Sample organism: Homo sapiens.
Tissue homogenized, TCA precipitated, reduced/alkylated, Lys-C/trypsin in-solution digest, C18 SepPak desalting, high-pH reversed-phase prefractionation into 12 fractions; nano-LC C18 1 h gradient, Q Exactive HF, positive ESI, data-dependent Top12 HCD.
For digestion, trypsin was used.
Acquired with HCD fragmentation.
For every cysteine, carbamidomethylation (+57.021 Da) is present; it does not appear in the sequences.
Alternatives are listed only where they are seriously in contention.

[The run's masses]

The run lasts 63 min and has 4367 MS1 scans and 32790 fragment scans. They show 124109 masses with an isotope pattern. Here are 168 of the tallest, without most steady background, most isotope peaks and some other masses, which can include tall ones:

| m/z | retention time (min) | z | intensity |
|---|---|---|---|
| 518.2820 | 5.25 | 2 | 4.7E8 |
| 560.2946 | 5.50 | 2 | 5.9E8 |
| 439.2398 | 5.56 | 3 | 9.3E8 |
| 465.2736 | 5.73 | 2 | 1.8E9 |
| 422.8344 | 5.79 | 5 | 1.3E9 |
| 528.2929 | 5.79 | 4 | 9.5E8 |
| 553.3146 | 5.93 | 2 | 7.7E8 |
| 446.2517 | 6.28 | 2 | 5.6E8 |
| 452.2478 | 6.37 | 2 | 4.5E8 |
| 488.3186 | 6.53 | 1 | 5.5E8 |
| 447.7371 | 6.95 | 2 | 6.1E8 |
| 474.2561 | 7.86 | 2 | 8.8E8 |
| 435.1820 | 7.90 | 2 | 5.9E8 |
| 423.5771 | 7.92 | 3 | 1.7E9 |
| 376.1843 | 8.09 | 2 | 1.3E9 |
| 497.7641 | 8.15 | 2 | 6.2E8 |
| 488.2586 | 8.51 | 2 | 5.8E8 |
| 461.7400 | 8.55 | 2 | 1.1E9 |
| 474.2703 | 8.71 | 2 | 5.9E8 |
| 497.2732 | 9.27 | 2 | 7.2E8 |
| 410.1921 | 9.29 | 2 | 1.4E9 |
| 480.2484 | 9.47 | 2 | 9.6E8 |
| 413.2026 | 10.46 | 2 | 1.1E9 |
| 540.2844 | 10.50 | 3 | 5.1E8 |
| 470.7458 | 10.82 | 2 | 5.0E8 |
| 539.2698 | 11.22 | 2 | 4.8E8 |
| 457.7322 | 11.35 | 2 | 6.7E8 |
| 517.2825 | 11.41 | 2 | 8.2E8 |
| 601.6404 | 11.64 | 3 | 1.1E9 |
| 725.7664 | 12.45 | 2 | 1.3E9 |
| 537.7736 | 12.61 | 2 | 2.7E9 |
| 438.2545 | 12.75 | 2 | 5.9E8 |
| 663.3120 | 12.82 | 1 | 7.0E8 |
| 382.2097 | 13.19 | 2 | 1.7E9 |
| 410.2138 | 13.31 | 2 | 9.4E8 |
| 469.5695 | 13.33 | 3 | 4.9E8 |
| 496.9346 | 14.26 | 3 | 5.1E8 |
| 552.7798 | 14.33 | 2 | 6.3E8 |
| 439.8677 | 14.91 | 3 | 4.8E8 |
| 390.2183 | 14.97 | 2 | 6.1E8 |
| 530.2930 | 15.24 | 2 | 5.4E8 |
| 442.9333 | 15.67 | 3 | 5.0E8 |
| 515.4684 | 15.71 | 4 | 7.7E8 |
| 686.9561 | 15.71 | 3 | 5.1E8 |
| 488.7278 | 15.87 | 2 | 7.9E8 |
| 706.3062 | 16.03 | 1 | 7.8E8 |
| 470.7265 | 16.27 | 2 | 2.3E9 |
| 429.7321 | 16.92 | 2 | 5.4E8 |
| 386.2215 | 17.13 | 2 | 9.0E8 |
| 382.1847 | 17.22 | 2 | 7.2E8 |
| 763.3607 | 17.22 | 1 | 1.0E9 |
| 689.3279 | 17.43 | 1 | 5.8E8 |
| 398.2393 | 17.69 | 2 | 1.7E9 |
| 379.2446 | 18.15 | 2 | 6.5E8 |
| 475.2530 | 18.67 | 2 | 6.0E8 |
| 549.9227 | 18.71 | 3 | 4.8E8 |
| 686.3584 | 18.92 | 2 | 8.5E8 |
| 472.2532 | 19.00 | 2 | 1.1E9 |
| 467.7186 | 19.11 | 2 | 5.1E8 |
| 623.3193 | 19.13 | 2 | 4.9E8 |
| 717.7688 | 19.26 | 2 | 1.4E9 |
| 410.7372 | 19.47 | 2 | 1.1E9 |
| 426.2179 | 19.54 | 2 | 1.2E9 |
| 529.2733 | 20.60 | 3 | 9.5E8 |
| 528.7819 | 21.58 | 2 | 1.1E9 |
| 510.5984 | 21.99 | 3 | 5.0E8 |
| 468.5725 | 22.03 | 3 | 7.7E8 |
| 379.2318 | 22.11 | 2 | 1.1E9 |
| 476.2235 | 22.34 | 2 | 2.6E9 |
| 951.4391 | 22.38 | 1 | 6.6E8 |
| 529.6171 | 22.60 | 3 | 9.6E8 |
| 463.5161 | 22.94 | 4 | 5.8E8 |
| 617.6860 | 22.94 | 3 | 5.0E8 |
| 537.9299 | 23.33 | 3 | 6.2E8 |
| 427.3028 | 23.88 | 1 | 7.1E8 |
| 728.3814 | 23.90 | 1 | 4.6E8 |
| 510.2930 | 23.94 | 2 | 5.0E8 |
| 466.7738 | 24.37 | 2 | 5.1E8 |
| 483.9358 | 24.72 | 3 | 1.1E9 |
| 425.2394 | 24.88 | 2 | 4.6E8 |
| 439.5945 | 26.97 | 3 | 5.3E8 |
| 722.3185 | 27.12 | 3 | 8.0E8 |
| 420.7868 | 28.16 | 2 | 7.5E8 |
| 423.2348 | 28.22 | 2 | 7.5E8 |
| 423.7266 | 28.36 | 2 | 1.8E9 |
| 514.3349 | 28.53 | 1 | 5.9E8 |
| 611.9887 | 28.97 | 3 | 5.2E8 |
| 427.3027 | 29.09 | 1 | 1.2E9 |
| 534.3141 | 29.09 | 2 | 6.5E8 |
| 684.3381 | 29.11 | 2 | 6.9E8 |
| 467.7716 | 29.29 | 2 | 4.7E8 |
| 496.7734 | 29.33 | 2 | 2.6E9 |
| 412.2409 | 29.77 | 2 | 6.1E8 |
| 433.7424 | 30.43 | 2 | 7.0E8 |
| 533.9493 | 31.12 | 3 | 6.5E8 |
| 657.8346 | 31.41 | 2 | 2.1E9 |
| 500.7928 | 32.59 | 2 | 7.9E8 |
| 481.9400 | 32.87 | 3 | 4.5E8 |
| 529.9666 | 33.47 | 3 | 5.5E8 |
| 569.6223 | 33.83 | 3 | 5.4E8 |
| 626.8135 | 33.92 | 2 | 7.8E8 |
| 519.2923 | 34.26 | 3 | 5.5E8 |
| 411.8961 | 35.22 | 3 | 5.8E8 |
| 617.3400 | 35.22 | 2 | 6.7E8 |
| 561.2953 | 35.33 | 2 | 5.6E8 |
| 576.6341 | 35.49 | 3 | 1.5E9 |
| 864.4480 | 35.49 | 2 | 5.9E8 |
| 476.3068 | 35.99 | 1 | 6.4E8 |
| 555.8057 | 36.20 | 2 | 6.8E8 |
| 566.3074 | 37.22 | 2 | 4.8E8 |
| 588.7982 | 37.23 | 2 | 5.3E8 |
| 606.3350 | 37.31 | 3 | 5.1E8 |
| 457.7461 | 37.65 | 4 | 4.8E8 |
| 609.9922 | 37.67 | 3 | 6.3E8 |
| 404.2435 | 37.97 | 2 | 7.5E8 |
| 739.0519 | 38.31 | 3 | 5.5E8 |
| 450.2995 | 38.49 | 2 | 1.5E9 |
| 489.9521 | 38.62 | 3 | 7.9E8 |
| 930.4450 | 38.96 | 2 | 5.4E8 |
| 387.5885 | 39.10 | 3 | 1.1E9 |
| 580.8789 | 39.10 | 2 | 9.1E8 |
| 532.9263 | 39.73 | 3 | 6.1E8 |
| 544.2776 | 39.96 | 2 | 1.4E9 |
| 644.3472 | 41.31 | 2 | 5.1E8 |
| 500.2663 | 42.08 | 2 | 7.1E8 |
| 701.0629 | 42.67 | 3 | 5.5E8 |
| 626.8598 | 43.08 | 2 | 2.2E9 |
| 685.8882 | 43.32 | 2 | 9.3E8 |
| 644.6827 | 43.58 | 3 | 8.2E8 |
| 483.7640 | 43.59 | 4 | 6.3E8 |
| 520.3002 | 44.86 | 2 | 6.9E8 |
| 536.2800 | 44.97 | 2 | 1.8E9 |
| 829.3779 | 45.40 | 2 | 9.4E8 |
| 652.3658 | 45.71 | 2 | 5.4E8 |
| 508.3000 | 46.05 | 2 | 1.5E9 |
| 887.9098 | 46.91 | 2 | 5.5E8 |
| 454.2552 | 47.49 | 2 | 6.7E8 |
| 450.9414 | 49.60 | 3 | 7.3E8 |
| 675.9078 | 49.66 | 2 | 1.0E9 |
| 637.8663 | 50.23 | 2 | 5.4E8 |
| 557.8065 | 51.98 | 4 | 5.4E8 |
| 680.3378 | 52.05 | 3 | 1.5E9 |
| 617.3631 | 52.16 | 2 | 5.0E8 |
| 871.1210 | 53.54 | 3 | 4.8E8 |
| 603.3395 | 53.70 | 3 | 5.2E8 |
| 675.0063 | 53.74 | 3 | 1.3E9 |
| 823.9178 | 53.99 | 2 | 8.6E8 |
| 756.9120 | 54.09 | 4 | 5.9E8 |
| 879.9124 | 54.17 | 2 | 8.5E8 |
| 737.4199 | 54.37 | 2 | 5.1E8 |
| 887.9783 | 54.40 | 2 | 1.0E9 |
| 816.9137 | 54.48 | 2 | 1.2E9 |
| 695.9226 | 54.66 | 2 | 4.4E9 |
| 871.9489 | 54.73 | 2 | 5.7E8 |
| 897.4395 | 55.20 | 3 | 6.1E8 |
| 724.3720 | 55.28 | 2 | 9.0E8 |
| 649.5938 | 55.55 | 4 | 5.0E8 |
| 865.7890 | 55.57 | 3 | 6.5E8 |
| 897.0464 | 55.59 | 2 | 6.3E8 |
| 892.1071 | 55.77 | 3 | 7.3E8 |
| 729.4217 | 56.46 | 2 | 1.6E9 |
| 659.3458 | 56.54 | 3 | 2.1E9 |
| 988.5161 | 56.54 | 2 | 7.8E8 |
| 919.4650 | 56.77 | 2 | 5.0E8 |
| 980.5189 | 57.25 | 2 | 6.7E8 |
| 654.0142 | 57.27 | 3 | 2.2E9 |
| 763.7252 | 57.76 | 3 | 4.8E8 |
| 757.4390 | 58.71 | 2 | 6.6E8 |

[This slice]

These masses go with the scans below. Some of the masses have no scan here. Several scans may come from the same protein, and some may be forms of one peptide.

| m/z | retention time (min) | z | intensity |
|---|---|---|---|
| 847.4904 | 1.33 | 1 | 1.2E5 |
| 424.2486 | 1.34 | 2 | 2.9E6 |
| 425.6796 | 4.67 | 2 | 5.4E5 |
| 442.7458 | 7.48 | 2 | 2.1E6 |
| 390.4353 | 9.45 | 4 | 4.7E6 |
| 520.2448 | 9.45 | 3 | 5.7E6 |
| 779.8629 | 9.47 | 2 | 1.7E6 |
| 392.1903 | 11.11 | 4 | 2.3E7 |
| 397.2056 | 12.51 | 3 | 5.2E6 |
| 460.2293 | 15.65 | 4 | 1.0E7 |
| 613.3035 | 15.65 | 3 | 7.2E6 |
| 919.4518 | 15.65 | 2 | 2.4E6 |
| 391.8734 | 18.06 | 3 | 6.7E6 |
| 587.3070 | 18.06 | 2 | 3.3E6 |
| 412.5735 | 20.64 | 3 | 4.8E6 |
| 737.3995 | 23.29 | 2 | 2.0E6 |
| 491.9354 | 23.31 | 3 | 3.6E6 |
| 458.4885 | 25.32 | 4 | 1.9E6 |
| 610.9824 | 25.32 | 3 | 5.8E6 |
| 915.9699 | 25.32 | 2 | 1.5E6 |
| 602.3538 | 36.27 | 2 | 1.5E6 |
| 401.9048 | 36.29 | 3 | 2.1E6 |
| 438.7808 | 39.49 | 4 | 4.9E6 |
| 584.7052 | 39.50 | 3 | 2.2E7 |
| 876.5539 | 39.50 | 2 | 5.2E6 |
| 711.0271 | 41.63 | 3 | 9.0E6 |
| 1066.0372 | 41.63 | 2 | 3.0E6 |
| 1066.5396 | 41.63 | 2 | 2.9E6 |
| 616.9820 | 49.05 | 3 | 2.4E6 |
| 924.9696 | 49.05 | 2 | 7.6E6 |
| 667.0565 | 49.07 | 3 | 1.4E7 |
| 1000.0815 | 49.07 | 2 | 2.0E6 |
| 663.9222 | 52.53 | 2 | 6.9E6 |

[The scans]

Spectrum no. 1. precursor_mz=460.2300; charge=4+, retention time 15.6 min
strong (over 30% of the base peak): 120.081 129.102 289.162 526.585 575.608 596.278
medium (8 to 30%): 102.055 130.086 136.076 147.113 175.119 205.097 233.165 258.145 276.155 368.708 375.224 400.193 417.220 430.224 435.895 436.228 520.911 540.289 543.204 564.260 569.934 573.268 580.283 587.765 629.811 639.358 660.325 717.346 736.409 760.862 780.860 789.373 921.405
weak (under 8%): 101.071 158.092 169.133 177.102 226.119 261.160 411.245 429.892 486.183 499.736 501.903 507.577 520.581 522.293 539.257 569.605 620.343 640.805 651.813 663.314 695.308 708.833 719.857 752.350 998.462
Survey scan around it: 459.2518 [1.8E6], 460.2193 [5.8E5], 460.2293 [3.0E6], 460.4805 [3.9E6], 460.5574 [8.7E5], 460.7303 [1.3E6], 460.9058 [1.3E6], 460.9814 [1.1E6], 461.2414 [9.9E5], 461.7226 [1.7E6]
Peptide: IFGSNKNRPEDYQGGR (prob. 99%)
Protein: Protein disulfide-isomerase A6 (PDIA6, Q15084)
Annotated peaks: Imm-Q = 101.071, Imm-E = 102.055, Imm-F = 120.081, Imm-Y = 136.076, y1-NH3 = 158.092, y1 = 175.119, internal-FG-CO = 177.102, internal-FG = 205.097, a2 = 233.165, b2 = 261.160, y3 = 289.162, y4-NH3 = 400.193, y4 = 417.220, y13+++ = 507.577, y14+++ = 526.585, y9++ = 539.257, y15+++ = 575.608, y5 = 580.283, y10-NH3++ = 587.765, y10++ = 596.278, b11++ = 629.811, y11-NH3++ = 651.813, y11++ = 660.325, y6 = 695.308, y12-NH3++ = 708.833, y12++ = 717.346, y13-NH3++ = 752.350, y13++ = 760.862, y14-NH3++ = 780.860, y14++ = 789.373, y8 = 921.405

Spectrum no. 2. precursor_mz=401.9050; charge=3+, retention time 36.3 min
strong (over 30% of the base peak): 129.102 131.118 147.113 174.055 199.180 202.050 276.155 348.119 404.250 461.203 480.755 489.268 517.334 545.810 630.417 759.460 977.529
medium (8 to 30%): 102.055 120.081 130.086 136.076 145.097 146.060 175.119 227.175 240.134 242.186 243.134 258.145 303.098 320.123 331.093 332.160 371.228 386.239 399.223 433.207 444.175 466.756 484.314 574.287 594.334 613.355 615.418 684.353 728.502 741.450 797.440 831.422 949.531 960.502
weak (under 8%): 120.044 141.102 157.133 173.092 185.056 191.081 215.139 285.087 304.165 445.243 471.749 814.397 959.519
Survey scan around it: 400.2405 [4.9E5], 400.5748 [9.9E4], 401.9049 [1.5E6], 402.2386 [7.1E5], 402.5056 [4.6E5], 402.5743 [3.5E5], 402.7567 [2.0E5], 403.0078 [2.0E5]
Peptide: IIW(+31.99)ELIKEK (prob. 90%)
Protein: Isocitrate dehydrogenase [NADP] cytoplasmic (IDH1, O75874)
Annotated peaks: Imm-E = 102.055, y1-H2O = 129.102, y1-NH3 = 130.086, y1 = 147.113, a2 = 199.180, internal-EL-CO = 215.139, b2 = 227.175, internal-IK = 242.186, internal-EL = 243.134, y2-H2O = 258.145, y2 = 276.155, internal-IW(+31.99)-CO = 304.165, internal-W(+31.99)E-CO = 320.123, internal-IW(+31.99) = 332.160, internal-W(+31.99)E = 348.119, y6-H2O++ = 371.228, y3-H2O = 386.239, y3 = 404.250, b3 = 445.243, internal-IW(+31.99)E = 461.203, y7-NH3++ = 480.755, internal-ELIK = 484.314, y7++ = 489.268, y4 = 517.334, y8++ = 545.810, b4 = 574.287, y5 = 630.417, y6-H2O = 741.450, y6 = 759.460, y7-H2O = 959.519, y7-NH3 = 960.502, y7 = 977.529

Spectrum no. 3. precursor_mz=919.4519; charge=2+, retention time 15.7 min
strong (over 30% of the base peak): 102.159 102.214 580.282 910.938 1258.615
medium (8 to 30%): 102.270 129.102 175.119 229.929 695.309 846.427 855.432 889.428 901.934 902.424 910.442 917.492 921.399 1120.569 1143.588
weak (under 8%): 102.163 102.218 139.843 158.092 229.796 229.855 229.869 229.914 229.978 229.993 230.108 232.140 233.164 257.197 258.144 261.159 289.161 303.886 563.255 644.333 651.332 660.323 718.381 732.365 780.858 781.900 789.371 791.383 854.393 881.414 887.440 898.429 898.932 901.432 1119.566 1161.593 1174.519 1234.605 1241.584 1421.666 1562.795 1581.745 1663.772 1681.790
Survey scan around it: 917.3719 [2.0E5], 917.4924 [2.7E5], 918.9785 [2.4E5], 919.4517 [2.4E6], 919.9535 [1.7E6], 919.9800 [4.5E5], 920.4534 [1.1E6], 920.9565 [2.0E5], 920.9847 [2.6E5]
The same neutral mass as scan 1, in a different charge state and at about the same time. Shared peaks include that scan's b2, y1, y3, y5, y6, y8, y11++ and y14++.
Peptide: IFGSNKNRPEDYQGGR (prob. 99%)
Protein: Protein disulfide-isomerase A6 (PDIA6, Q15084)
Annotated peaks: y1-NH3 = 158.092, y1 = 175.119, y2 = 232.140, a2 = 233.164, b2 = 261.159, y3 = 289.161, y5-NH3 = 563.255, y5 = 580.282, y11++ = 660.323, y6 = 695.309, y14-NH3++ = 780.858, y14++ = 789.371, y15-NH3++ = 854.393, parent-H2O++ = 910.442, parent-NH3++ = 910.938, b8 = 917.492, y8 = 921.399, b10 = 1143.588, y10-NH3 = 1174.519, b11-NH3 = 1241.584, b11 = 1258.615, b12 = 1421.666, b15 = 1663.772

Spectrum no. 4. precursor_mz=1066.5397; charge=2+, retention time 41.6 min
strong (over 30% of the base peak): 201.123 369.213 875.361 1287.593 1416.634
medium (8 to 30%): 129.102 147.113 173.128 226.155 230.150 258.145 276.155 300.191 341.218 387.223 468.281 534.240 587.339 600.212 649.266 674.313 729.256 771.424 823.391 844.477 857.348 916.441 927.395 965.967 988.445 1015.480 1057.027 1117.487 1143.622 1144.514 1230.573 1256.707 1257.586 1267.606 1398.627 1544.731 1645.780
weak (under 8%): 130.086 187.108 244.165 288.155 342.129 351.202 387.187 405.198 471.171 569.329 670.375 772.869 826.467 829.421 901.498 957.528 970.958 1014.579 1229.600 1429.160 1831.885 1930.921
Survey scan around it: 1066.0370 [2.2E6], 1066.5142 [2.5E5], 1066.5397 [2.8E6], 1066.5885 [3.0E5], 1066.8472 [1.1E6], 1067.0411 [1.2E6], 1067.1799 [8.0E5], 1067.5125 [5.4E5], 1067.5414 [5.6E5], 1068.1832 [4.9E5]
Peptide: SLVSVTKEGLELPEDEEEK at M+1 (prob. 99%)
Protein: Heat shock protein HSP 90-beta (HSP90AB1, P08238) (or a close relative)
Annotated peaks: y1-H2O = 129.102, y1-NH3 = 130.086, y1 = 147.113, a2 = 173.128, internal-VS = 187.108, b2 = 201.123, internal-TK = 230.150, y2-H2O = 258.145, y2 = 276.155, internal-SVT = 288.155, b3 = 300.191, internal-PED = 342.129, b4-H2O = 369.213, y3-H2O = 387.187, b4 = 387.223, y3 = 405.198, b5-H2O = 468.281, internal-PEDE = 471.171, y4 = 534.240, b6-H2O = 569.329, b6 = 587.339, internal-PEDEE = 600.212, y5 = 649.266, internal-PEDEEE = 729.256, y13++ = 772.869, y14++ = 823.391, b8-H2O = 826.467, b8 = 844.477, y7-H2O = 857.348, y7 = 875.361, b9 = 901.498, y16++ = 916.441, y8 = 988.445, b10 = 1014.579, parent-H2O++ = 1057.027, y9 = 1117.487, b11 = 1143.622, y10 = 1230.573, b12 = 1256.707, y11 = 1287.593, y12-H2O = 1398.627, y12 = 1416.634, y13 = 1544.731, y14 = 1645.780, y16 = 1831.885

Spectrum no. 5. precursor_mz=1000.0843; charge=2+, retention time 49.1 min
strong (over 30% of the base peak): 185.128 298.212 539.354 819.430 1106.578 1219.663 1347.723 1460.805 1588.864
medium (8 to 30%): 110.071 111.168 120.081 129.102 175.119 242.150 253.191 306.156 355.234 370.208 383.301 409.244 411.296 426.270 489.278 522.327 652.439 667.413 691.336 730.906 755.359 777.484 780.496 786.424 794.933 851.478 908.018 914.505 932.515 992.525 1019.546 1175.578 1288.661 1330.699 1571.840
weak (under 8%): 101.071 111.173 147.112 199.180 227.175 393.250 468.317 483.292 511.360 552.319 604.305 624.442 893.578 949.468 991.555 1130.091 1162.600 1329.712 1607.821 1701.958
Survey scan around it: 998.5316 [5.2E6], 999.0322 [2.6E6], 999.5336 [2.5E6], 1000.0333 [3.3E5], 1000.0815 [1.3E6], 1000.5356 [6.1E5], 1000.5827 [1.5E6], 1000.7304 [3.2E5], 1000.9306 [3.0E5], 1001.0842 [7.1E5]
Peptide: LALIQLQISSIKSDNVTR (prob. 99%)
Protein: Omega-amidase NIT2 (NIT2, Q9NQR4)
Annotated peaks: Imm-Q = 101.071, y1 = 175.119, b2 = 185.128, internal-LI-CO = 199.180, internal-LI = 227.175, internal-IQ = 242.150, b3 = 298.212, internal-LIQ = 355.234, internal-QLQ = 370.208, a4 = 383.301, b4 = 411.296, internal-ALIQ = 426.270, internal-LIQL = 468.317, internal-IQLQ = 483.292, y4 = 489.278, a5 = 511.360, b5-NH3 = 522.327, b5 = 539.354, y5 = 604.305, a6 = 624.442, b6 = 652.439, y6 = 691.336, y13++ = 730.906, b7 = 780.496, y14-NH3++ = 786.424, y14++ = 794.933, y7 = 819.430, y15++ = 851.478, b8 = 893.578, y16++ = 908.018, y8-H2O = 914.505, y8 = 932.515, y9 = 1019.546, y10 = 1106.578, y11 = 1219.663, y12-H2O = 1329.712, y12-NH3 = 1330.699, y12 = 1347.723, y13 = 1460.805, y14-NH3 = 1571.840, y14 = 1588.864, y15 = 1701.958

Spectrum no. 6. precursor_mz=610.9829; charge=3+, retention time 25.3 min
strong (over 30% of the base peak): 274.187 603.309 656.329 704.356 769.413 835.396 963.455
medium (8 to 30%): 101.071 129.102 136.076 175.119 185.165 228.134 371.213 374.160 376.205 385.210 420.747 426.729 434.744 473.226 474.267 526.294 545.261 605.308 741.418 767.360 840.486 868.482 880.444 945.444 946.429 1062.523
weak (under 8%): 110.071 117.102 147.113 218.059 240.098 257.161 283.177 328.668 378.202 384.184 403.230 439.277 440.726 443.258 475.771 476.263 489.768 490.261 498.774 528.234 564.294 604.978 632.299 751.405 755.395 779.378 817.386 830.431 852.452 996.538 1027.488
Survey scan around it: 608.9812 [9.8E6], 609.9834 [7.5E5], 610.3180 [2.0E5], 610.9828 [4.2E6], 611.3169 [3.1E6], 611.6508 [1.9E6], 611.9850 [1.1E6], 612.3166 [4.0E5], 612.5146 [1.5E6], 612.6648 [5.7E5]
Peptide: GCRPGKIVQMTEAEVR (prob. 99%)
Protein: Serine/threonine-protein phosphatase PP1-beta catalytic subunit (PPP1CB, P62140)
Annotated peaks: Imm-Q = 101.071, y1 = 175.119, b2 = 218.059, internal-VQ = 228.134, y2-NH3 = 257.161, y2 = 274.187, internal-PGK = 283.177, b6++ = 328.668, b3 = 374.160, b7-H2O++ = 376.205, b7++ = 385.210, y3 = 403.230, b8++ = 434.744, internal-RPGK = 439.277, y8-H2O++ = 473.226, y4 = 474.267, b9-H2O++ = 489.768, b9-NH3++ = 490.261, b9++ = 498.774, b5 = 528.234, b10++ = 564.294, y5 = 603.309, parent-H2O+++ = 604.978, parent-NH3+++ = 605.308, b6 = 656.329, y6 = 704.356, a7 = 741.418, b7-H2O = 751.405, b7 = 769.413, b14++ = 779.378, y7-H2O = 817.386, y7 = 835.396, a8 = 840.486, b8 = 868.482, y8-H2O = 945.444, y8-NH3 = 946.429, y8 = 963.455, b9 = 996.538, y9 = 1062.523

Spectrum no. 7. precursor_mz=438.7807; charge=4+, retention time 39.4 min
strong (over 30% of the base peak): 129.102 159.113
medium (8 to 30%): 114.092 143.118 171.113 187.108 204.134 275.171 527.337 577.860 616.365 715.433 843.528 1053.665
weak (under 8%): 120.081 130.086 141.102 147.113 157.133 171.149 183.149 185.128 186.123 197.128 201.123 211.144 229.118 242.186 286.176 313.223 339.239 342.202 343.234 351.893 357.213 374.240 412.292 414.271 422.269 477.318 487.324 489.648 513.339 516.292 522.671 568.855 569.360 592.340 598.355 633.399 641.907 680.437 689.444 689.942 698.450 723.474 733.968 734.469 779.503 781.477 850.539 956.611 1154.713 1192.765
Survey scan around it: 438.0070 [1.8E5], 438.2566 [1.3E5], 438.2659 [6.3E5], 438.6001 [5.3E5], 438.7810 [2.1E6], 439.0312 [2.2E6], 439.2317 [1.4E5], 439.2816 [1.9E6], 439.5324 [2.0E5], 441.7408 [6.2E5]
Peptide: SVVALKTPIKVELVAGK (prob. 99%)
Protein: CDGSH iron-sulfur domain-containing protein 3, mitochondrial (CISD3, P0C7P0)
Annotated peaks: y1-H2O = 129.102, y1-NH3 = 130.086, internal-VA-CO = 143.118, y1 = 147.113, internal-AL-CO = 157.133, a2 = 159.113, internal-VA = 171.113, internal-PI-CO = 183.149, internal-AL = 185.128, y2-H2O = 186.123, b2 = 187.108, internal-VE-CO = 201.123, y2 = 204.134, internal-PI = 211.144, internal-VE = 229.118, internal-LK = 242.186, y3 = 275.171, b3 = 286.176, internal-ALK = 313.223, internal-PIK = 339.239, internal-VEL = 342.202, internal-LKT = 343.234, y10+++ = 351.893, b4 = 357.213, y4 = 374.240, internal-VALK = 412.292, internal-ALKT = 414.271, y8++ = 422.269, y5 = 487.324, y14+++ = 489.648, y15+++ = 522.671, y10++ = 527.337, y11-H2O++ = 568.855, y11-H2O++ isotope = 569.360, y11++ = 577.860, y6-H2O = 598.355, y6 = 616.365, b12++ = 633.399, y12++ = 641.907, internal-PIKVEL = 680.437, y13-H2O++ = 689.444, b13++ = 689.942, y13++ = 698.450, y7 = 715.433, y14++ = 733.968, y14++ isotope = 734.469, y8 = 843.528, y9 = 956.611, y10 = 1053.665, y11 = 1154.713

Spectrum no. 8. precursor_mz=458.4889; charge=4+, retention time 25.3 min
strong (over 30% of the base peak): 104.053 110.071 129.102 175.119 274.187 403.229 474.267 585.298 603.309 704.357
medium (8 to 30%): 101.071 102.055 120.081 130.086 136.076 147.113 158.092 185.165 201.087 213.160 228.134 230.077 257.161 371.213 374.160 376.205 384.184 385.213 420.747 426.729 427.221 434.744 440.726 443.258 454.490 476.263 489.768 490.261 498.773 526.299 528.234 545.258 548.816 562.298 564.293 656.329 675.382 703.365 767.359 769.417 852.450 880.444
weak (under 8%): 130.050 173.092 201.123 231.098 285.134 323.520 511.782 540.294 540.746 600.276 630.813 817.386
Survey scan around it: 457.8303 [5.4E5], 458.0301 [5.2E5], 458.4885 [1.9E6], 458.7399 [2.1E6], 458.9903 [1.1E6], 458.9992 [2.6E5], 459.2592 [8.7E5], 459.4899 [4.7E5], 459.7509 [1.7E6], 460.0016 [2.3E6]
The same neutral mass as scan 6, at another charge and at about the same time. Shared peaks include scan 6's b9++, b10++, y1, y2, y3, y4, y5 and y6.
Peptide: GCRPGKIVQMTEAEVR (prob. 99%)
Protein: Serine/threonine-protein phosphatase PP1-beta catalytic subunit (PPP1CB, P62140)
Annotated peaks: Imm-Q = 101.071, Imm-E = 102.055, Imm-M = 104.053, y1-NH3 = 158.092, internal-EA-CO = 173.092, y1 = 175.119, internal-IV-CO = 185.165, internal-EA = 201.087, internal-IV = 213.160, internal-VQ = 228.134, internal-TE = 231.098, y2-NH3 = 257.161, y2 = 274.187, b3 = 374.160, b7-H2O++ = 376.205, b7++ = 385.213, y3 = 403.229, b8++ = 434.744, y4 = 474.267, b9-H2O++ = 489.768, b9-NH3++ = 490.261, b9++ = 498.773, b5 = 528.234, b10++ = 564.293, y5-H2O = 585.298, y5 = 603.309, b6 = 656.329, y6 = 704.357, b7 = 769.417, y7-H2O = 817.386

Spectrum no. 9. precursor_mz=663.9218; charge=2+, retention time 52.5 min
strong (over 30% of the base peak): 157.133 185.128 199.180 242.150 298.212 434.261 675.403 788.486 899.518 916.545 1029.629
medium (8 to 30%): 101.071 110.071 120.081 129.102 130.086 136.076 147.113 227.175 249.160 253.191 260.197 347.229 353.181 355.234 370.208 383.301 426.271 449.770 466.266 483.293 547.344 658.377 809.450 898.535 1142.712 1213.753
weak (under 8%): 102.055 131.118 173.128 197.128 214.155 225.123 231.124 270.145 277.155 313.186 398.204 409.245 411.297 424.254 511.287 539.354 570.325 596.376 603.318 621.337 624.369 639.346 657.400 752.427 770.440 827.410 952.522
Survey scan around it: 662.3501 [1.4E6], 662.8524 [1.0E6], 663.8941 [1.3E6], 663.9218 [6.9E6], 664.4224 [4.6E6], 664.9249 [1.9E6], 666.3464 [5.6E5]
Against scan 5, this peptide measures about 672.33 Da lighter. The peaks in common include scan 5's b2, b3, b4 and b5. Shifted by that mass: that scan's y8 to 260.197 (y2 here), y9 to 347.229 (y3 here), y10 to 434.261 (y4 here), y11 to 547.344 (y5 here), y12 to 675.403 (y6 here).
Peptide: LALIQLQISSIK (prob. 99%)
Protein: Omega-amidase NIT2 (NIT2, Q9NQR4)
Annotated peaks: Imm-Q = 101.071, y1-H2O = 129.102, y1-NH3 = 130.086, y1 = 147.113, a2 = 157.133, b2 = 185.128, internal-LI-CO = 199.180, internal-IQ-CO = 214.155, internal-LI = 227.175, internal-IQ = 242.150, y2 = 260.197, b3 = 298.212, y3 = 347.229, internal-LIQ = 355.234, internal-QLQ = 370.208, a4 = 383.301, b4 = 411.297, internal-ALIQ = 426.271, y4 = 434.261, y8-H2O++ = 449.770, internal-IQLQ = 483.293, b5 = 539.354, y5 = 547.344, y6-NH3 = 658.377, y6 = 675.403, y7 = 788.486, y8-H2O = 898.535, y8-NH3 = 899.518, y8 = 916.545, y9 = 1029.629, y10 = 1142.712, y11 = 1213.753

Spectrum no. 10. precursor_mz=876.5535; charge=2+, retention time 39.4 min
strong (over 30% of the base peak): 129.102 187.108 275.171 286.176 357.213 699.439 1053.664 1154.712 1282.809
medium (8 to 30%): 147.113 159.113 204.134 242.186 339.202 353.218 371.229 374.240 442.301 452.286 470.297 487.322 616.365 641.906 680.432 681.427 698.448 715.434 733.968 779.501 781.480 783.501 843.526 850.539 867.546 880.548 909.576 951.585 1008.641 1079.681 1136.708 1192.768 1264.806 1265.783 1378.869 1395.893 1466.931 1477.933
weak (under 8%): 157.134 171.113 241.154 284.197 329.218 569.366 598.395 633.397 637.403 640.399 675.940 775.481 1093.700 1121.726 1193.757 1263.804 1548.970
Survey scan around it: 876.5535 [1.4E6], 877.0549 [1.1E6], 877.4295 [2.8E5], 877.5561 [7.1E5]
Same neutral mass as scan 7, in a different charge state and at about the same time. Recurring here: scan 7's y6, y7, y8, y10, y11, y12++, y13++ and y14++.
Peptide: SVVALKTPIKVELVAGK (prob. 99%)
Protein: CDGSH iron-sulfur domain-containing protein 3, mitochondrial (CISD3, P0C7P0)
Annotated peaks: y1-H2O = 129.102, y1 = 147.113, a2 = 159.113, internal-VA = 171.113, b2 = 187.108, y2 = 204.134, internal-LK = 242.186, y3 = 275.171, internal-VAL = 284.197, b3 = 286.176, a4 = 329.218, b4-H2O = 339.202, b4 = 357.213, y4 = 374.240, a5 = 442.301, b5-H2O = 452.286, b5 = 470.297, y5 = 487.322, b6 = 598.395, y6 = 616.365, b12++ = 633.397, y12++ = 641.906, internal-PIKVEL = 680.432, b7-H2O = 681.427, y13++ = 698.448, b7 = 699.439, y7 = 715.434, y14++ = 733.968, y15++ = 783.501, y8 = 843.526, parent-H2O++ = 867.546, b9 = 909.576, y10 = 1053.664, y11-H2O = 1136.708, y11 = 1154.712, y12-H2O = 1264.806, b12 = 1265.783, y12 = 1282.809, b13 = 1378.869, y13 = 1395.893, y14 = 1466.931, b14 = 1477.933, b15 = 1548.970

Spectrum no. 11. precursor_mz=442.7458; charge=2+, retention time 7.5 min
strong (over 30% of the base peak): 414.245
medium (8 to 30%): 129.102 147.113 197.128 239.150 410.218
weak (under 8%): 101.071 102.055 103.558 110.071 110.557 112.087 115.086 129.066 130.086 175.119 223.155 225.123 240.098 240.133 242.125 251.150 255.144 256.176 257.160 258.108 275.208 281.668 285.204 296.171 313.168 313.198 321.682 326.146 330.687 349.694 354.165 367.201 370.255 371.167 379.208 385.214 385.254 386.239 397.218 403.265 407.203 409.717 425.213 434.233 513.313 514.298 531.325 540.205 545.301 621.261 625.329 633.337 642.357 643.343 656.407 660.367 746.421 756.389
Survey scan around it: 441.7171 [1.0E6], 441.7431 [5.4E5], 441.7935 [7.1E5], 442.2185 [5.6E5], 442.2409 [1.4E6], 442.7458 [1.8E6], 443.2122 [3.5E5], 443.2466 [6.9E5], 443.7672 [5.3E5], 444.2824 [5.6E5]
Peptide: (-17.03)-QIEQQKK (prob. 99%)
Protein: V-type proton ATPase subunit E 1 (ATP6V1E1, P36543) (or a close relative)
Annotated peaks: Imm-Q = 101.071, Imm-E = 102.055, y1-H2O = 129.102, y1-NH3 = 130.086, y1 = 147.113, a2 = 197.128, b2 = 225.123, y2 = 275.208, y5-H2O++ = 321.682, y5++ = 330.687, b3 = 354.165, y3-H2O = 385.254, y3-NH3 = 386.239, y3 = 403.265, parent-NH3++ = 434.233, y4-H2O = 513.313, y4-NH3 = 514.298, y4 = 531.325, y5-H2O = 642.357, y5-NH3 = 643.343, y5 = 660.367

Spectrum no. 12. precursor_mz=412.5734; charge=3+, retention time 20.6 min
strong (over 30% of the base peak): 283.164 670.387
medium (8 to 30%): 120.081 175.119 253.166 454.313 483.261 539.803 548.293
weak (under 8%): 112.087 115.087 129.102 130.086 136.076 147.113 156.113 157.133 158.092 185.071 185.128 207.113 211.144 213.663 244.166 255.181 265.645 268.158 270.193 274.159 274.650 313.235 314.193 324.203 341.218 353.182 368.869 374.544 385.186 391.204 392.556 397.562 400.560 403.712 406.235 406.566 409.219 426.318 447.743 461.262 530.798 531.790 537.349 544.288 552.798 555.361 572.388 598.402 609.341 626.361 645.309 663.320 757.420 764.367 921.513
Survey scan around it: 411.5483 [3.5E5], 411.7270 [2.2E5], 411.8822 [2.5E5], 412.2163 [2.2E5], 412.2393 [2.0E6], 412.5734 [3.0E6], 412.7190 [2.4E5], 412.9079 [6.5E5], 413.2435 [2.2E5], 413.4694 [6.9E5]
Peptide: LRALTDSFRR at M+1 (prob. 99%)
Protein: Sorcin (SRI, P30626)
Annotated peaks: Imm-R-NH3 = 112.087, Imm-F = 120.081, internal-AL-CO = 157.133, y1-NH3 = 158.092, y1 = 175.119, internal-AL = 185.128, b2-NH3 = 253.166, b2 = 270.193, y4-H2O++ = 274.159, y4-NH3++ = 274.650, y4++ = 283.164, a3 = 313.235, y2-NH3 = 314.193, b3-NH3 = 324.203, y9+++ = 374.544, y6++ = 391.204, parent-H2O+++ = 406.235, parent-NH3+++ = 406.566, a4 = 426.318, y7++ = 447.743, b4 = 454.313, y3-NH3 = 461.262, y8++ = 483.261, b9++ = 530.798, b5-H2O = 537.349, y4-NH3 = 548.293, y9-NH3++ = 552.798, b5 = 555.361, y5-NH3 = 663.320, b6 = 670.387, b7 = 757.420, y6-NH3 = 764.367

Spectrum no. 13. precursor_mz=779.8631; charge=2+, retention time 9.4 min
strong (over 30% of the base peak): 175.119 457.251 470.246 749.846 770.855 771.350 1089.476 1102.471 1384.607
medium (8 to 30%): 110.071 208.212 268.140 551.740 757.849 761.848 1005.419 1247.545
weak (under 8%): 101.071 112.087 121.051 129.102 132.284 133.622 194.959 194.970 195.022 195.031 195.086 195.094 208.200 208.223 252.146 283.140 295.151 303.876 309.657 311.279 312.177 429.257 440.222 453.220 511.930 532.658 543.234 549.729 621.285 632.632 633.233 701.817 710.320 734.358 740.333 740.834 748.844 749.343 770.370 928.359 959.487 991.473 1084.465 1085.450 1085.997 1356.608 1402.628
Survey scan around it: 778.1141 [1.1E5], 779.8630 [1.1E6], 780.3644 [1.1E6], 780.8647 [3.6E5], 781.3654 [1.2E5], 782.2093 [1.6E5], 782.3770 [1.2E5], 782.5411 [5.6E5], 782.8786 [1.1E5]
Peptide: ATQRPPYCDGTHR (prob. 90%)
Protein: CDGSH iron-sulfur domain-containing protein 3, mitochondrial (CISD3, P0C7P0)
Annotated peaks: Imm-Q = 101.071, Imm-H = 110.071, Imm-R-NH3 = 112.087, y1 = 175.119, b3-H2O = 283.140, y2-NH3 = 295.151, y2 = 312.177, a4 = 429.257, b4-NH3 = 440.222, y4-NH3 = 453.220, b4 = 457.251, y4 = 470.246, y9++ = 551.740, internal-PPYCD = 633.233, parent-H2O++ = 770.855, parent-NH3++ = 771.350, y8 = 1005.419, y9-H2O = 1084.465, y9-NH3 = 1085.450, b9 = 1089.476, y9 = 1102.471, b11 = 1247.545, a12 = 1356.608, b12 = 1384.607

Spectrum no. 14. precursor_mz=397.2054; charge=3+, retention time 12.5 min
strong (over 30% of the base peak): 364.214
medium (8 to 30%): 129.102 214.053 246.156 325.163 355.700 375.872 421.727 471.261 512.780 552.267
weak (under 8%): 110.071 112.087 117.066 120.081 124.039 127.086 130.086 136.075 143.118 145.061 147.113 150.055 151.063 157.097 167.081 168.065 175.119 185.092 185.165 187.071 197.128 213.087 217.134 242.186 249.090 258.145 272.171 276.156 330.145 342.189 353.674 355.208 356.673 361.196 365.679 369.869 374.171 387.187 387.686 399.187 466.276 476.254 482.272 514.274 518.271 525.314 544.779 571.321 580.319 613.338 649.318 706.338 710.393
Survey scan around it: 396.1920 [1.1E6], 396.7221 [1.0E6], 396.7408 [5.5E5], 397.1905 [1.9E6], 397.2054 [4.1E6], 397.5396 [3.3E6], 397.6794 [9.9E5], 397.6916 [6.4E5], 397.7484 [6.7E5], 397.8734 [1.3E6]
Peptide: TM(+15.99)VDPVREAR (prob. 99%)
Protein: Surfeit locus protein 1 (SURF1, Q15526)
Annotated peaks: Imm-R-NH3 = 112.087, y1 = 175.119, b2-CH4SO = 185.092, internal-PV = 197.128, internal-DP = 213.087, y2 = 246.156, b2 = 249.090, b3-H2O = 330.145, y6-H2O++ = 355.208, y6-NH3++ = 355.700, y6++ = 364.214, parent-CH4SO+++ = 375.872, b4-CH4SO = 399.187, y7++ = 421.727, y8++ = 471.261, internal-PVRE = 482.272, y9-CH4SO++ = 512.780, y4-NH3 = 514.274, y9++ = 544.779, y5-NH3 = 613.338, y6-NH3 = 710.393

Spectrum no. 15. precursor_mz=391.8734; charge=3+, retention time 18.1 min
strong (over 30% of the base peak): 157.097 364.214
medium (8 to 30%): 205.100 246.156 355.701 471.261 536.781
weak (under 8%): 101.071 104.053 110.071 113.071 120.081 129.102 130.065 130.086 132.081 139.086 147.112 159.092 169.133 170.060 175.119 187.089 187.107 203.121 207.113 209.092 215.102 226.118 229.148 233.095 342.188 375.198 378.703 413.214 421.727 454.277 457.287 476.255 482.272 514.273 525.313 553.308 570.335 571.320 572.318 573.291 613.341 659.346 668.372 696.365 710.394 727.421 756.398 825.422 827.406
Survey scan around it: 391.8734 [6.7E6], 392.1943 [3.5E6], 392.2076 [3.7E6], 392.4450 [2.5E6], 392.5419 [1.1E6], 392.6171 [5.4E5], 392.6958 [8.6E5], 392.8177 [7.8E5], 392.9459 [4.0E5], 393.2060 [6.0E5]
Against scan 14, this peptide measures about 16.00 Da lighter. Recurring here: that scan's y1, y2, y6++, y7++ and y8++. Moved by the same mass, divided by the ion's charge: that scan's b2 to 233.095, y9++ to 536.781.
Peptide: TMVDPVREAR (prob. 99%)
Protein: Surfeit locus protein 1 (SURF1, Q15526)
Annotated peaks: Imm-M = 104.053, y1 = 175.119, internal-VD-CO = 187.107, a2 = 205.100, internal-VD = 215.102, b2 = 233.095, y2 = 246.156, y6-NH3++ = 355.701, y6++ = 364.214, y3 = 375.198, y7-NH3++ = 413.214, y7++ = 421.727, y8++ = 471.261, internal-PVRE = 482.272, y4-NH3 = 514.273, y9++ = 536.781, internal-PVREA = 553.308, y5-NH3 = 613.341, y6-NH3 = 710.394, y6 = 727.421, y7-NH3 = 825.422
Likely co-fragmented peptide: WSFM(+15.99)NKPSDGRPK [z=4] - y1 = 147.112, y4 = 457.287, y5 = 572.318, y6 = 659.346, y7 = 756.398

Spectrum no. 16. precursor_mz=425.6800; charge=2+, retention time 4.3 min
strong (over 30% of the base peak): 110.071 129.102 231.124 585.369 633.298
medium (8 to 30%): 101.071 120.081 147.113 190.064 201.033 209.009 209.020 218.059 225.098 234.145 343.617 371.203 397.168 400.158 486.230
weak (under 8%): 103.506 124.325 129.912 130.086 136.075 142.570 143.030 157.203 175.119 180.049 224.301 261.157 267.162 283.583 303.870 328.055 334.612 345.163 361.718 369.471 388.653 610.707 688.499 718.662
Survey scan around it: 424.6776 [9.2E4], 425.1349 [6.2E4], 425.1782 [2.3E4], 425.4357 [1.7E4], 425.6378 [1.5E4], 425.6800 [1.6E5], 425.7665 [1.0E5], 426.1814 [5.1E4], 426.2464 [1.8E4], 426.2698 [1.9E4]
Peptide: GCFDHSK (prob. 99%)
Protein: Surfeit locus protein 1 (SURF1, Q15526)
Annotated peaks: Imm-H = 110.071, Imm-F = 120.081, y1-H2O = 129.102, y1-NH3 = 130.086, y1 = 147.113, a2 = 190.064, b2 = 218.059, internal-HS = 225.098, y2 = 234.145, b6-H2O++ = 343.617, y3 = 371.203, y6-NH3++ = 388.653, y6++ = 397.168, internal-FDH = 400.158, y4 = 486.230, y5 = 633.298

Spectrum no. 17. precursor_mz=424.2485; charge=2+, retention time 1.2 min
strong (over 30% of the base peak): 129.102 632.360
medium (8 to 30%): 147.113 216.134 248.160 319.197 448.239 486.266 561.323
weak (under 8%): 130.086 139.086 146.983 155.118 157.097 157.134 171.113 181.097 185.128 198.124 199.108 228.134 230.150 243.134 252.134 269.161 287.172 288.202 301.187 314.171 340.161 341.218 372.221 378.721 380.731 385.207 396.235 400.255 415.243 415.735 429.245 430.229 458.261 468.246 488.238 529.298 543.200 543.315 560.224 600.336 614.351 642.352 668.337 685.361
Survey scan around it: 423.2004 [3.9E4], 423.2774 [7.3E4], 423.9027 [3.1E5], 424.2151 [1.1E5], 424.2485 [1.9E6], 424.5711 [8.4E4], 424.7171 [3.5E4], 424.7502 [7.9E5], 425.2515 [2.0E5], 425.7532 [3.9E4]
Peptide: SKALEATK (prob. 99%)
Protein: Aldo-keto reductase family 1 member C1 (AKR1C1, Q04828)
Annotated peaks: y1-H2O = 129.102, y1-NH3 = 130.086, y1 = 147.113, internal-AL-CO = 157.134, internal-AL = 185.128, b2-H2O = 198.124, b2-NH3 = 199.108, b2 = 216.134, y2-H2O = 230.150, internal-LE = 243.134, y2 = 248.160, b3-H2O = 269.161, b3 = 287.172, y3-H2O = 301.187, internal-ALE = 314.171, y3 = 319.197, y7-NH3++ = 372.221, y7++ = 380.731, internal-ALEA = 385.207, b4 = 400.255, parent-H2O++ = 415.243, parent-NH3++ = 415.735, y4-H2O = 430.229, y4 = 448.239, b5 = 529.298, y5-H2O = 543.315, y5 = 561.323, b6 = 600.336, y6-H2O = 614.351, y6 = 632.360
Likely co-fragmented peptide: KKEAGGGGVGGPGAK [z=3] - y5 = 429.245, y6 = 486.266, y8 = 642.352, b8 = 685.361

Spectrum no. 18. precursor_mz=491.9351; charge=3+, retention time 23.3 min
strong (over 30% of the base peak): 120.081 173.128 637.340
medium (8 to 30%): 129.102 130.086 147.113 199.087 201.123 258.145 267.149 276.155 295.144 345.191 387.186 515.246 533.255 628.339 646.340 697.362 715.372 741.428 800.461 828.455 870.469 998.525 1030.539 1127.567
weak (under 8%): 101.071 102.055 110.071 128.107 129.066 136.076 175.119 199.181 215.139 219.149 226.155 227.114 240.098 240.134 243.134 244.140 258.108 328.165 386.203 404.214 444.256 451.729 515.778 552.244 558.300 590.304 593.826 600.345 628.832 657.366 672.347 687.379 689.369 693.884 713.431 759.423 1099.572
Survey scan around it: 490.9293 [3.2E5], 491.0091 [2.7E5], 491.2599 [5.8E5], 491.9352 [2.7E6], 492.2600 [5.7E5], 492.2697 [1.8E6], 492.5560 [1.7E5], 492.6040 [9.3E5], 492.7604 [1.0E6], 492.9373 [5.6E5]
Peptide: SLSRPSSLIEQEK (prob. 99%)
Protein: A-kinase anchor protein 13 (AKAP13, Q12802)
Annotated peaks: Imm-Q = 101.071, Imm-E = 102.055, y1-H2O = 129.102, y1-NH3 = 130.086, y1 = 147.113, a2 = 173.128, b2 = 201.123, internal-IE-CO = 215.139, internal-EQ-H2O = 240.098, internal-IE = 243.134, internal-SR = 244.140, internal-EQ = 258.108, y2-H2O = 258.145, y2 = 276.155, y3-H2O = 386.203, y3-NH3 = 387.186, y3 = 404.214, b4 = 444.256, y4-H2O = 515.246, y9++ = 515.778, y4 = 533.255, y10++ = 593.826, a6 = 600.345, b6 = 628.339, y11-NH3++ = 628.832, y11++ = 637.340, y5 = 646.340, a7 = 687.379, y12++ = 693.884, b7-H2O = 697.362, b7 = 715.372, y6 = 759.423, a8 = 800.461, b8 = 828.455, y9 = 1030.539

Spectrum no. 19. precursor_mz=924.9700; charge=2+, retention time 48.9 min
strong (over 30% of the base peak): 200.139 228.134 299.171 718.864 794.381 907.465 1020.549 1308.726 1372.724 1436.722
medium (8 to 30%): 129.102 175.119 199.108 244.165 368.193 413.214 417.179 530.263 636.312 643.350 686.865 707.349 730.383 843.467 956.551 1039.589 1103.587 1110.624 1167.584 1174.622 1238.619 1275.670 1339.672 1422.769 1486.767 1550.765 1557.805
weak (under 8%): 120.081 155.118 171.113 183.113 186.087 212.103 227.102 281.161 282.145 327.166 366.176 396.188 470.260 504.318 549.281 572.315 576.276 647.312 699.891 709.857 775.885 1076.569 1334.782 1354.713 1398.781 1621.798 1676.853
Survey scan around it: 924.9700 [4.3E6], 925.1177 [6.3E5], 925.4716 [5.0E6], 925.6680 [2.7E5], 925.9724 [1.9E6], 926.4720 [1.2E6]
Peptide: NIANPTAM(+15.99)LLSASNM(+15.99)LR (prob. 99%)
Protein: Isocitrate dehydrogenase [NAD] subunit beta, mitochondrial (IDH3B, O43837)
Annotated peaks: internal-PT-CO = 171.113, y1 = 175.119, internal-AN = 186.087, internal-PT = 199.108, a2 = 200.139, internal-NP = 212.103, b2 = 228.134, b3-H2O = 281.161, b3-NH3 = 282.145, b3 = 299.171, b4-NH3 = 396.188, b4 = 413.214, internal-PTAM(+15.99) = 417.179, internal-PTAM(+15.99)L = 530.263, y4 = 549.281, y5-CH4SO = 572.315, y5 = 636.312, y6-CH4SO = 643.350, y13-CH4SO++ = 686.865, y6 = 707.349, y13-H2O++ = 709.857, y13++ = 718.864, y7-CH4SO = 730.383, y14++ = 775.885, y7 = 794.381, y8-CH4SO = 843.467, y8 = 907.465, y9-CH4SO = 956.551, y9 = 1020.549, y10-CH4SO = 1103.587, y10 = 1167.584, y11-CH4SO = 1174.622, y11 = 1238.619, y12-CH4SO = 1275.670, y12 = 1339.672, y13-CH4SO = 1372.724, y13 = 1436.722, y14-CH4SO = 1486.767, y14 = 1550.765, y15-CH4SO = 1557.805, y15 = 1621.798

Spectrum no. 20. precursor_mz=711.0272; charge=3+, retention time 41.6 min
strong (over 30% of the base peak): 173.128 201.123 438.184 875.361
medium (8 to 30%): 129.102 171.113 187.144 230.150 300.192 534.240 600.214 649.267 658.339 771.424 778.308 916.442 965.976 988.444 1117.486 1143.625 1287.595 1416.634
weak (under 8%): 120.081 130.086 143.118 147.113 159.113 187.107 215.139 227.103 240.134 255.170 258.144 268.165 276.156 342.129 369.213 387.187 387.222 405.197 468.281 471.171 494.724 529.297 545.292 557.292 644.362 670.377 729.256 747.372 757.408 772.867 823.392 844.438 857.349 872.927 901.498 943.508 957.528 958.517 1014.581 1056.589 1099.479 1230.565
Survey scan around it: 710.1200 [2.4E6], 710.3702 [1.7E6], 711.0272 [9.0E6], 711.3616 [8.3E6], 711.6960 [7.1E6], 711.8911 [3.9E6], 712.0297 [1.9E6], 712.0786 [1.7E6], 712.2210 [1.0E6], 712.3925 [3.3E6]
Peptide: SLVSVTKEGLELPEDEEEK (prob. 99%)
Protein: Heat shock protein HSP 90-beta (HSP90AB1, P08238) (or a close relative)
Annotated peaks: y1-H2O = 129.102, y1-NH3 = 130.086, internal-GL-CO = 143.118, y1 = 147.113, internal-VS-CO = 159.113, internal-GL = 171.113, a2 = 173.128, internal-VS = 187.107, b2 = 201.123, internal-PE = 227.103, internal-TK = 230.150, y2-H2O = 258.144, y2 = 276.156, b3 = 300.192, internal-PED = 342.129, b4-H2O = 369.213, y3-H2O = 387.187, b4 = 387.222, y3 = 405.197, y7++ = 438.184, b5-H2O = 468.281, internal-PEDE = 471.171, y8++ = 494.724, y4 = 534.240, internal-PEDEE = 600.214, y5 = 649.267, internal-PEDEEE = 729.256, y13++ = 772.867, y6 = 778.308, y14++ = 823.392, y7-H2O = 857.349, y15++ = 872.927, y7 = 875.361, b9 = 901.498, y16++ = 916.442, y17++ = 965.976, y8 = 988.444, b10 = 1014.581, y9-H2O = 1099.479, y9 = 1117.486, b11 = 1143.625, y10 = 1230.565, y11 = 1287.595, y12 = 1416.634

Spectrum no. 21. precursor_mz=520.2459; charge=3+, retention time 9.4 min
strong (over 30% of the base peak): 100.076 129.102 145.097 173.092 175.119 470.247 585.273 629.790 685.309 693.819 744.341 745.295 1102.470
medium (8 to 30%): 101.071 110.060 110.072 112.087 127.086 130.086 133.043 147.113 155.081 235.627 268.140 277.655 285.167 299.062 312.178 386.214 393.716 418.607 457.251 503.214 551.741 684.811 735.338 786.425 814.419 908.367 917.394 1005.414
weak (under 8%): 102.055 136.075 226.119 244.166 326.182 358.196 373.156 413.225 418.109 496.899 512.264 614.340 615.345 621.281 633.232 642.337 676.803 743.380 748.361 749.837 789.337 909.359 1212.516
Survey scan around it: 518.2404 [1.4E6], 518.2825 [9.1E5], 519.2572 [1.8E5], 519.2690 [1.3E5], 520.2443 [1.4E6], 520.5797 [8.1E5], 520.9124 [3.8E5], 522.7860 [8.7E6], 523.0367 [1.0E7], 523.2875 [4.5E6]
The same neutral mass as scan 13, in a different charge state and at about the same time. Recurring here: that scan's b4, y1, y2, y4, y8, y9 and y9++.
Peptide: ATQRPPYCDGTHR (prob. 99%)
Protein: CDGSH iron-sulfur domain-containing protein 3, mitochondrial (CISD3, P0C7P0)
Annotated peaks: Imm-Q = 101.071, Imm-H = 110.072, Imm-R-NH3 = 112.087, Imm-C(cam) = 133.043, Imm-Y = 136.075, a2 = 145.097, b2-H2O = 155.081, b2 = 173.092, y1 = 175.119, y4++ = 235.627, b5++ = 277.655, internal-QR = 285.167, y2 = 312.178, b6++ = 326.182, y6++ = 373.156, internal-TQR = 386.214, y3 = 413.225, b4 = 457.251, y4 = 470.247, y8++ = 503.214, y9++ = 551.741, y5 = 585.273, y10-NH3++ = 621.281, y10++ = 629.790, internal-PPYCD = 633.232, y11-H2O++ = 684.811, y11-NH3++ = 685.309, y11++ = 693.819, y12-H2O++ = 735.338, y12++ = 744.341, a7 = 786.425, b7 = 814.419, y7 = 908.367, y8 = 1005.414, y9 = 1102.470

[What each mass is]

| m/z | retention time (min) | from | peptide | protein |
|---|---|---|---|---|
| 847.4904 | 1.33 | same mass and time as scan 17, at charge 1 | SKALEATK | AKR1C1 |
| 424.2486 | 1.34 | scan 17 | SKALEATK | AKR1C1 |
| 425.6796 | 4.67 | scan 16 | GCFDHSK | SURF1 |
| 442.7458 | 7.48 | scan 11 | (-17.03)-QIEQQKK | ATP6V1E1 (or a close relative) |
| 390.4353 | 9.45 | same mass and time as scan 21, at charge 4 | ATQRPPYCDGTHR | CISD3 |
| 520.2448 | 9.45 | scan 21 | ATQRPPYCDGTHR | CISD3 |
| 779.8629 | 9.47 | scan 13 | ATQRPPYCDGTHR | CISD3 |
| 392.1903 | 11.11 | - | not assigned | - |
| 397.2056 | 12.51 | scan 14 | TM(+15.99)VDPVREAR | SURF1 |
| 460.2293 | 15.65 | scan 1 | IFGSNKNRPEDYQGGR | PDIA6 |
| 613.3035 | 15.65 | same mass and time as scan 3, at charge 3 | IFGSNKNRPEDYQGGR | PDIA6 |
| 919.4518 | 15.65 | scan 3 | IFGSNKNRPEDYQGGR | PDIA6 |
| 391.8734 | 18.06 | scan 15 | TMVDPVREAR | SURF1 |
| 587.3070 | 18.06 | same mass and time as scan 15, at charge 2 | TMVDPVREAR | SURF1 |
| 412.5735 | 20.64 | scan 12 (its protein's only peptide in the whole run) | LRALTDSFRR at M+1 | SRI (rests on one peptide) |
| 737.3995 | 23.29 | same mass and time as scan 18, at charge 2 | SLSRPSSLIEQEK | AKAP13 |
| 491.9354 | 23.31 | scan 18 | SLSRPSSLIEQEK | AKAP13 |
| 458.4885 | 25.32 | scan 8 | GCRPGKIVQMTEAEVR | PPP1CB |
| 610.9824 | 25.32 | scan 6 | GCRPGKIVQMTEAEVR | PPP1CB |
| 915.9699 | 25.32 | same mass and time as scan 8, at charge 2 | GCRPGKIVQMTEAEVR | PPP1CB |
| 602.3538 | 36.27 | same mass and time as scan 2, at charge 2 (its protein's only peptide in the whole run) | IIW(+31.99)ELIKEK | IDH1 (rests on one peptide) |
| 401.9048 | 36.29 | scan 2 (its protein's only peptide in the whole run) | IIW(+31.99)ELIKEK | IDH1 (rests on one peptide) |
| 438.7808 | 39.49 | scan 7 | SVVALKTPIKVELVAGK | CISD3 |
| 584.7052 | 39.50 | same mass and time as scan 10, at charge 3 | SVVALKTPIKVELVAGK | CISD3 |
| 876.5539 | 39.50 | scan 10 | SVVALKTPIKVELVAGK | CISD3 |
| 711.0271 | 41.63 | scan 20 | SLVSVTKEGLELPEDEEEK | HSP90AB1 (or a close relative) |
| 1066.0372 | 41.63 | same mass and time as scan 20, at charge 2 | SLVSVTKEGLELPEDEEEK | HSP90AB1 (or a close relative) |
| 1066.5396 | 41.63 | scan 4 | SLVSVTKEGLELPEDEEEK at M+1 | HSP90AB1 (or a close relative) |
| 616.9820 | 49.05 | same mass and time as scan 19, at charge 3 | NIANPTAM(+15.99)LLSASNM(+15.99)LR | IDH3B |
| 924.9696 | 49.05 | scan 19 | NIANPTAM(+15.99)LLSASNM(+15.99)LR | IDH3B |
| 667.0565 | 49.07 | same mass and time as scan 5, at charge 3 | LALIQLQISSIKSDNVTR | NIT2 |
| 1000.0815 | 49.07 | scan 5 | LALIQLQISSIKSDNVTR | NIT2 |
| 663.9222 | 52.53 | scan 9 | LALIQLQISSIK | NIT2 |

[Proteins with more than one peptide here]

- Scans 5 and 9: 2 peptides of Omega-amidase NIT2 (NIT2, Q9NQR4). These scans cover residues 6-23 of its 276 residues.
- Scans 7, 10, 13 and 21: 2 peptides of CDGSH iron-sulfur domain-containing protein 3, mitochondrial (CISD3, P0C7P0). These scans cover residues 39-55 and 102-114 of its 127 residues.
- Scans 14, 15 and 16: 2 peptides of Surfeit locus protein 1 (SURF1, Q15526). These scans cover residues 124-130 and 138-147 of its 300 residues.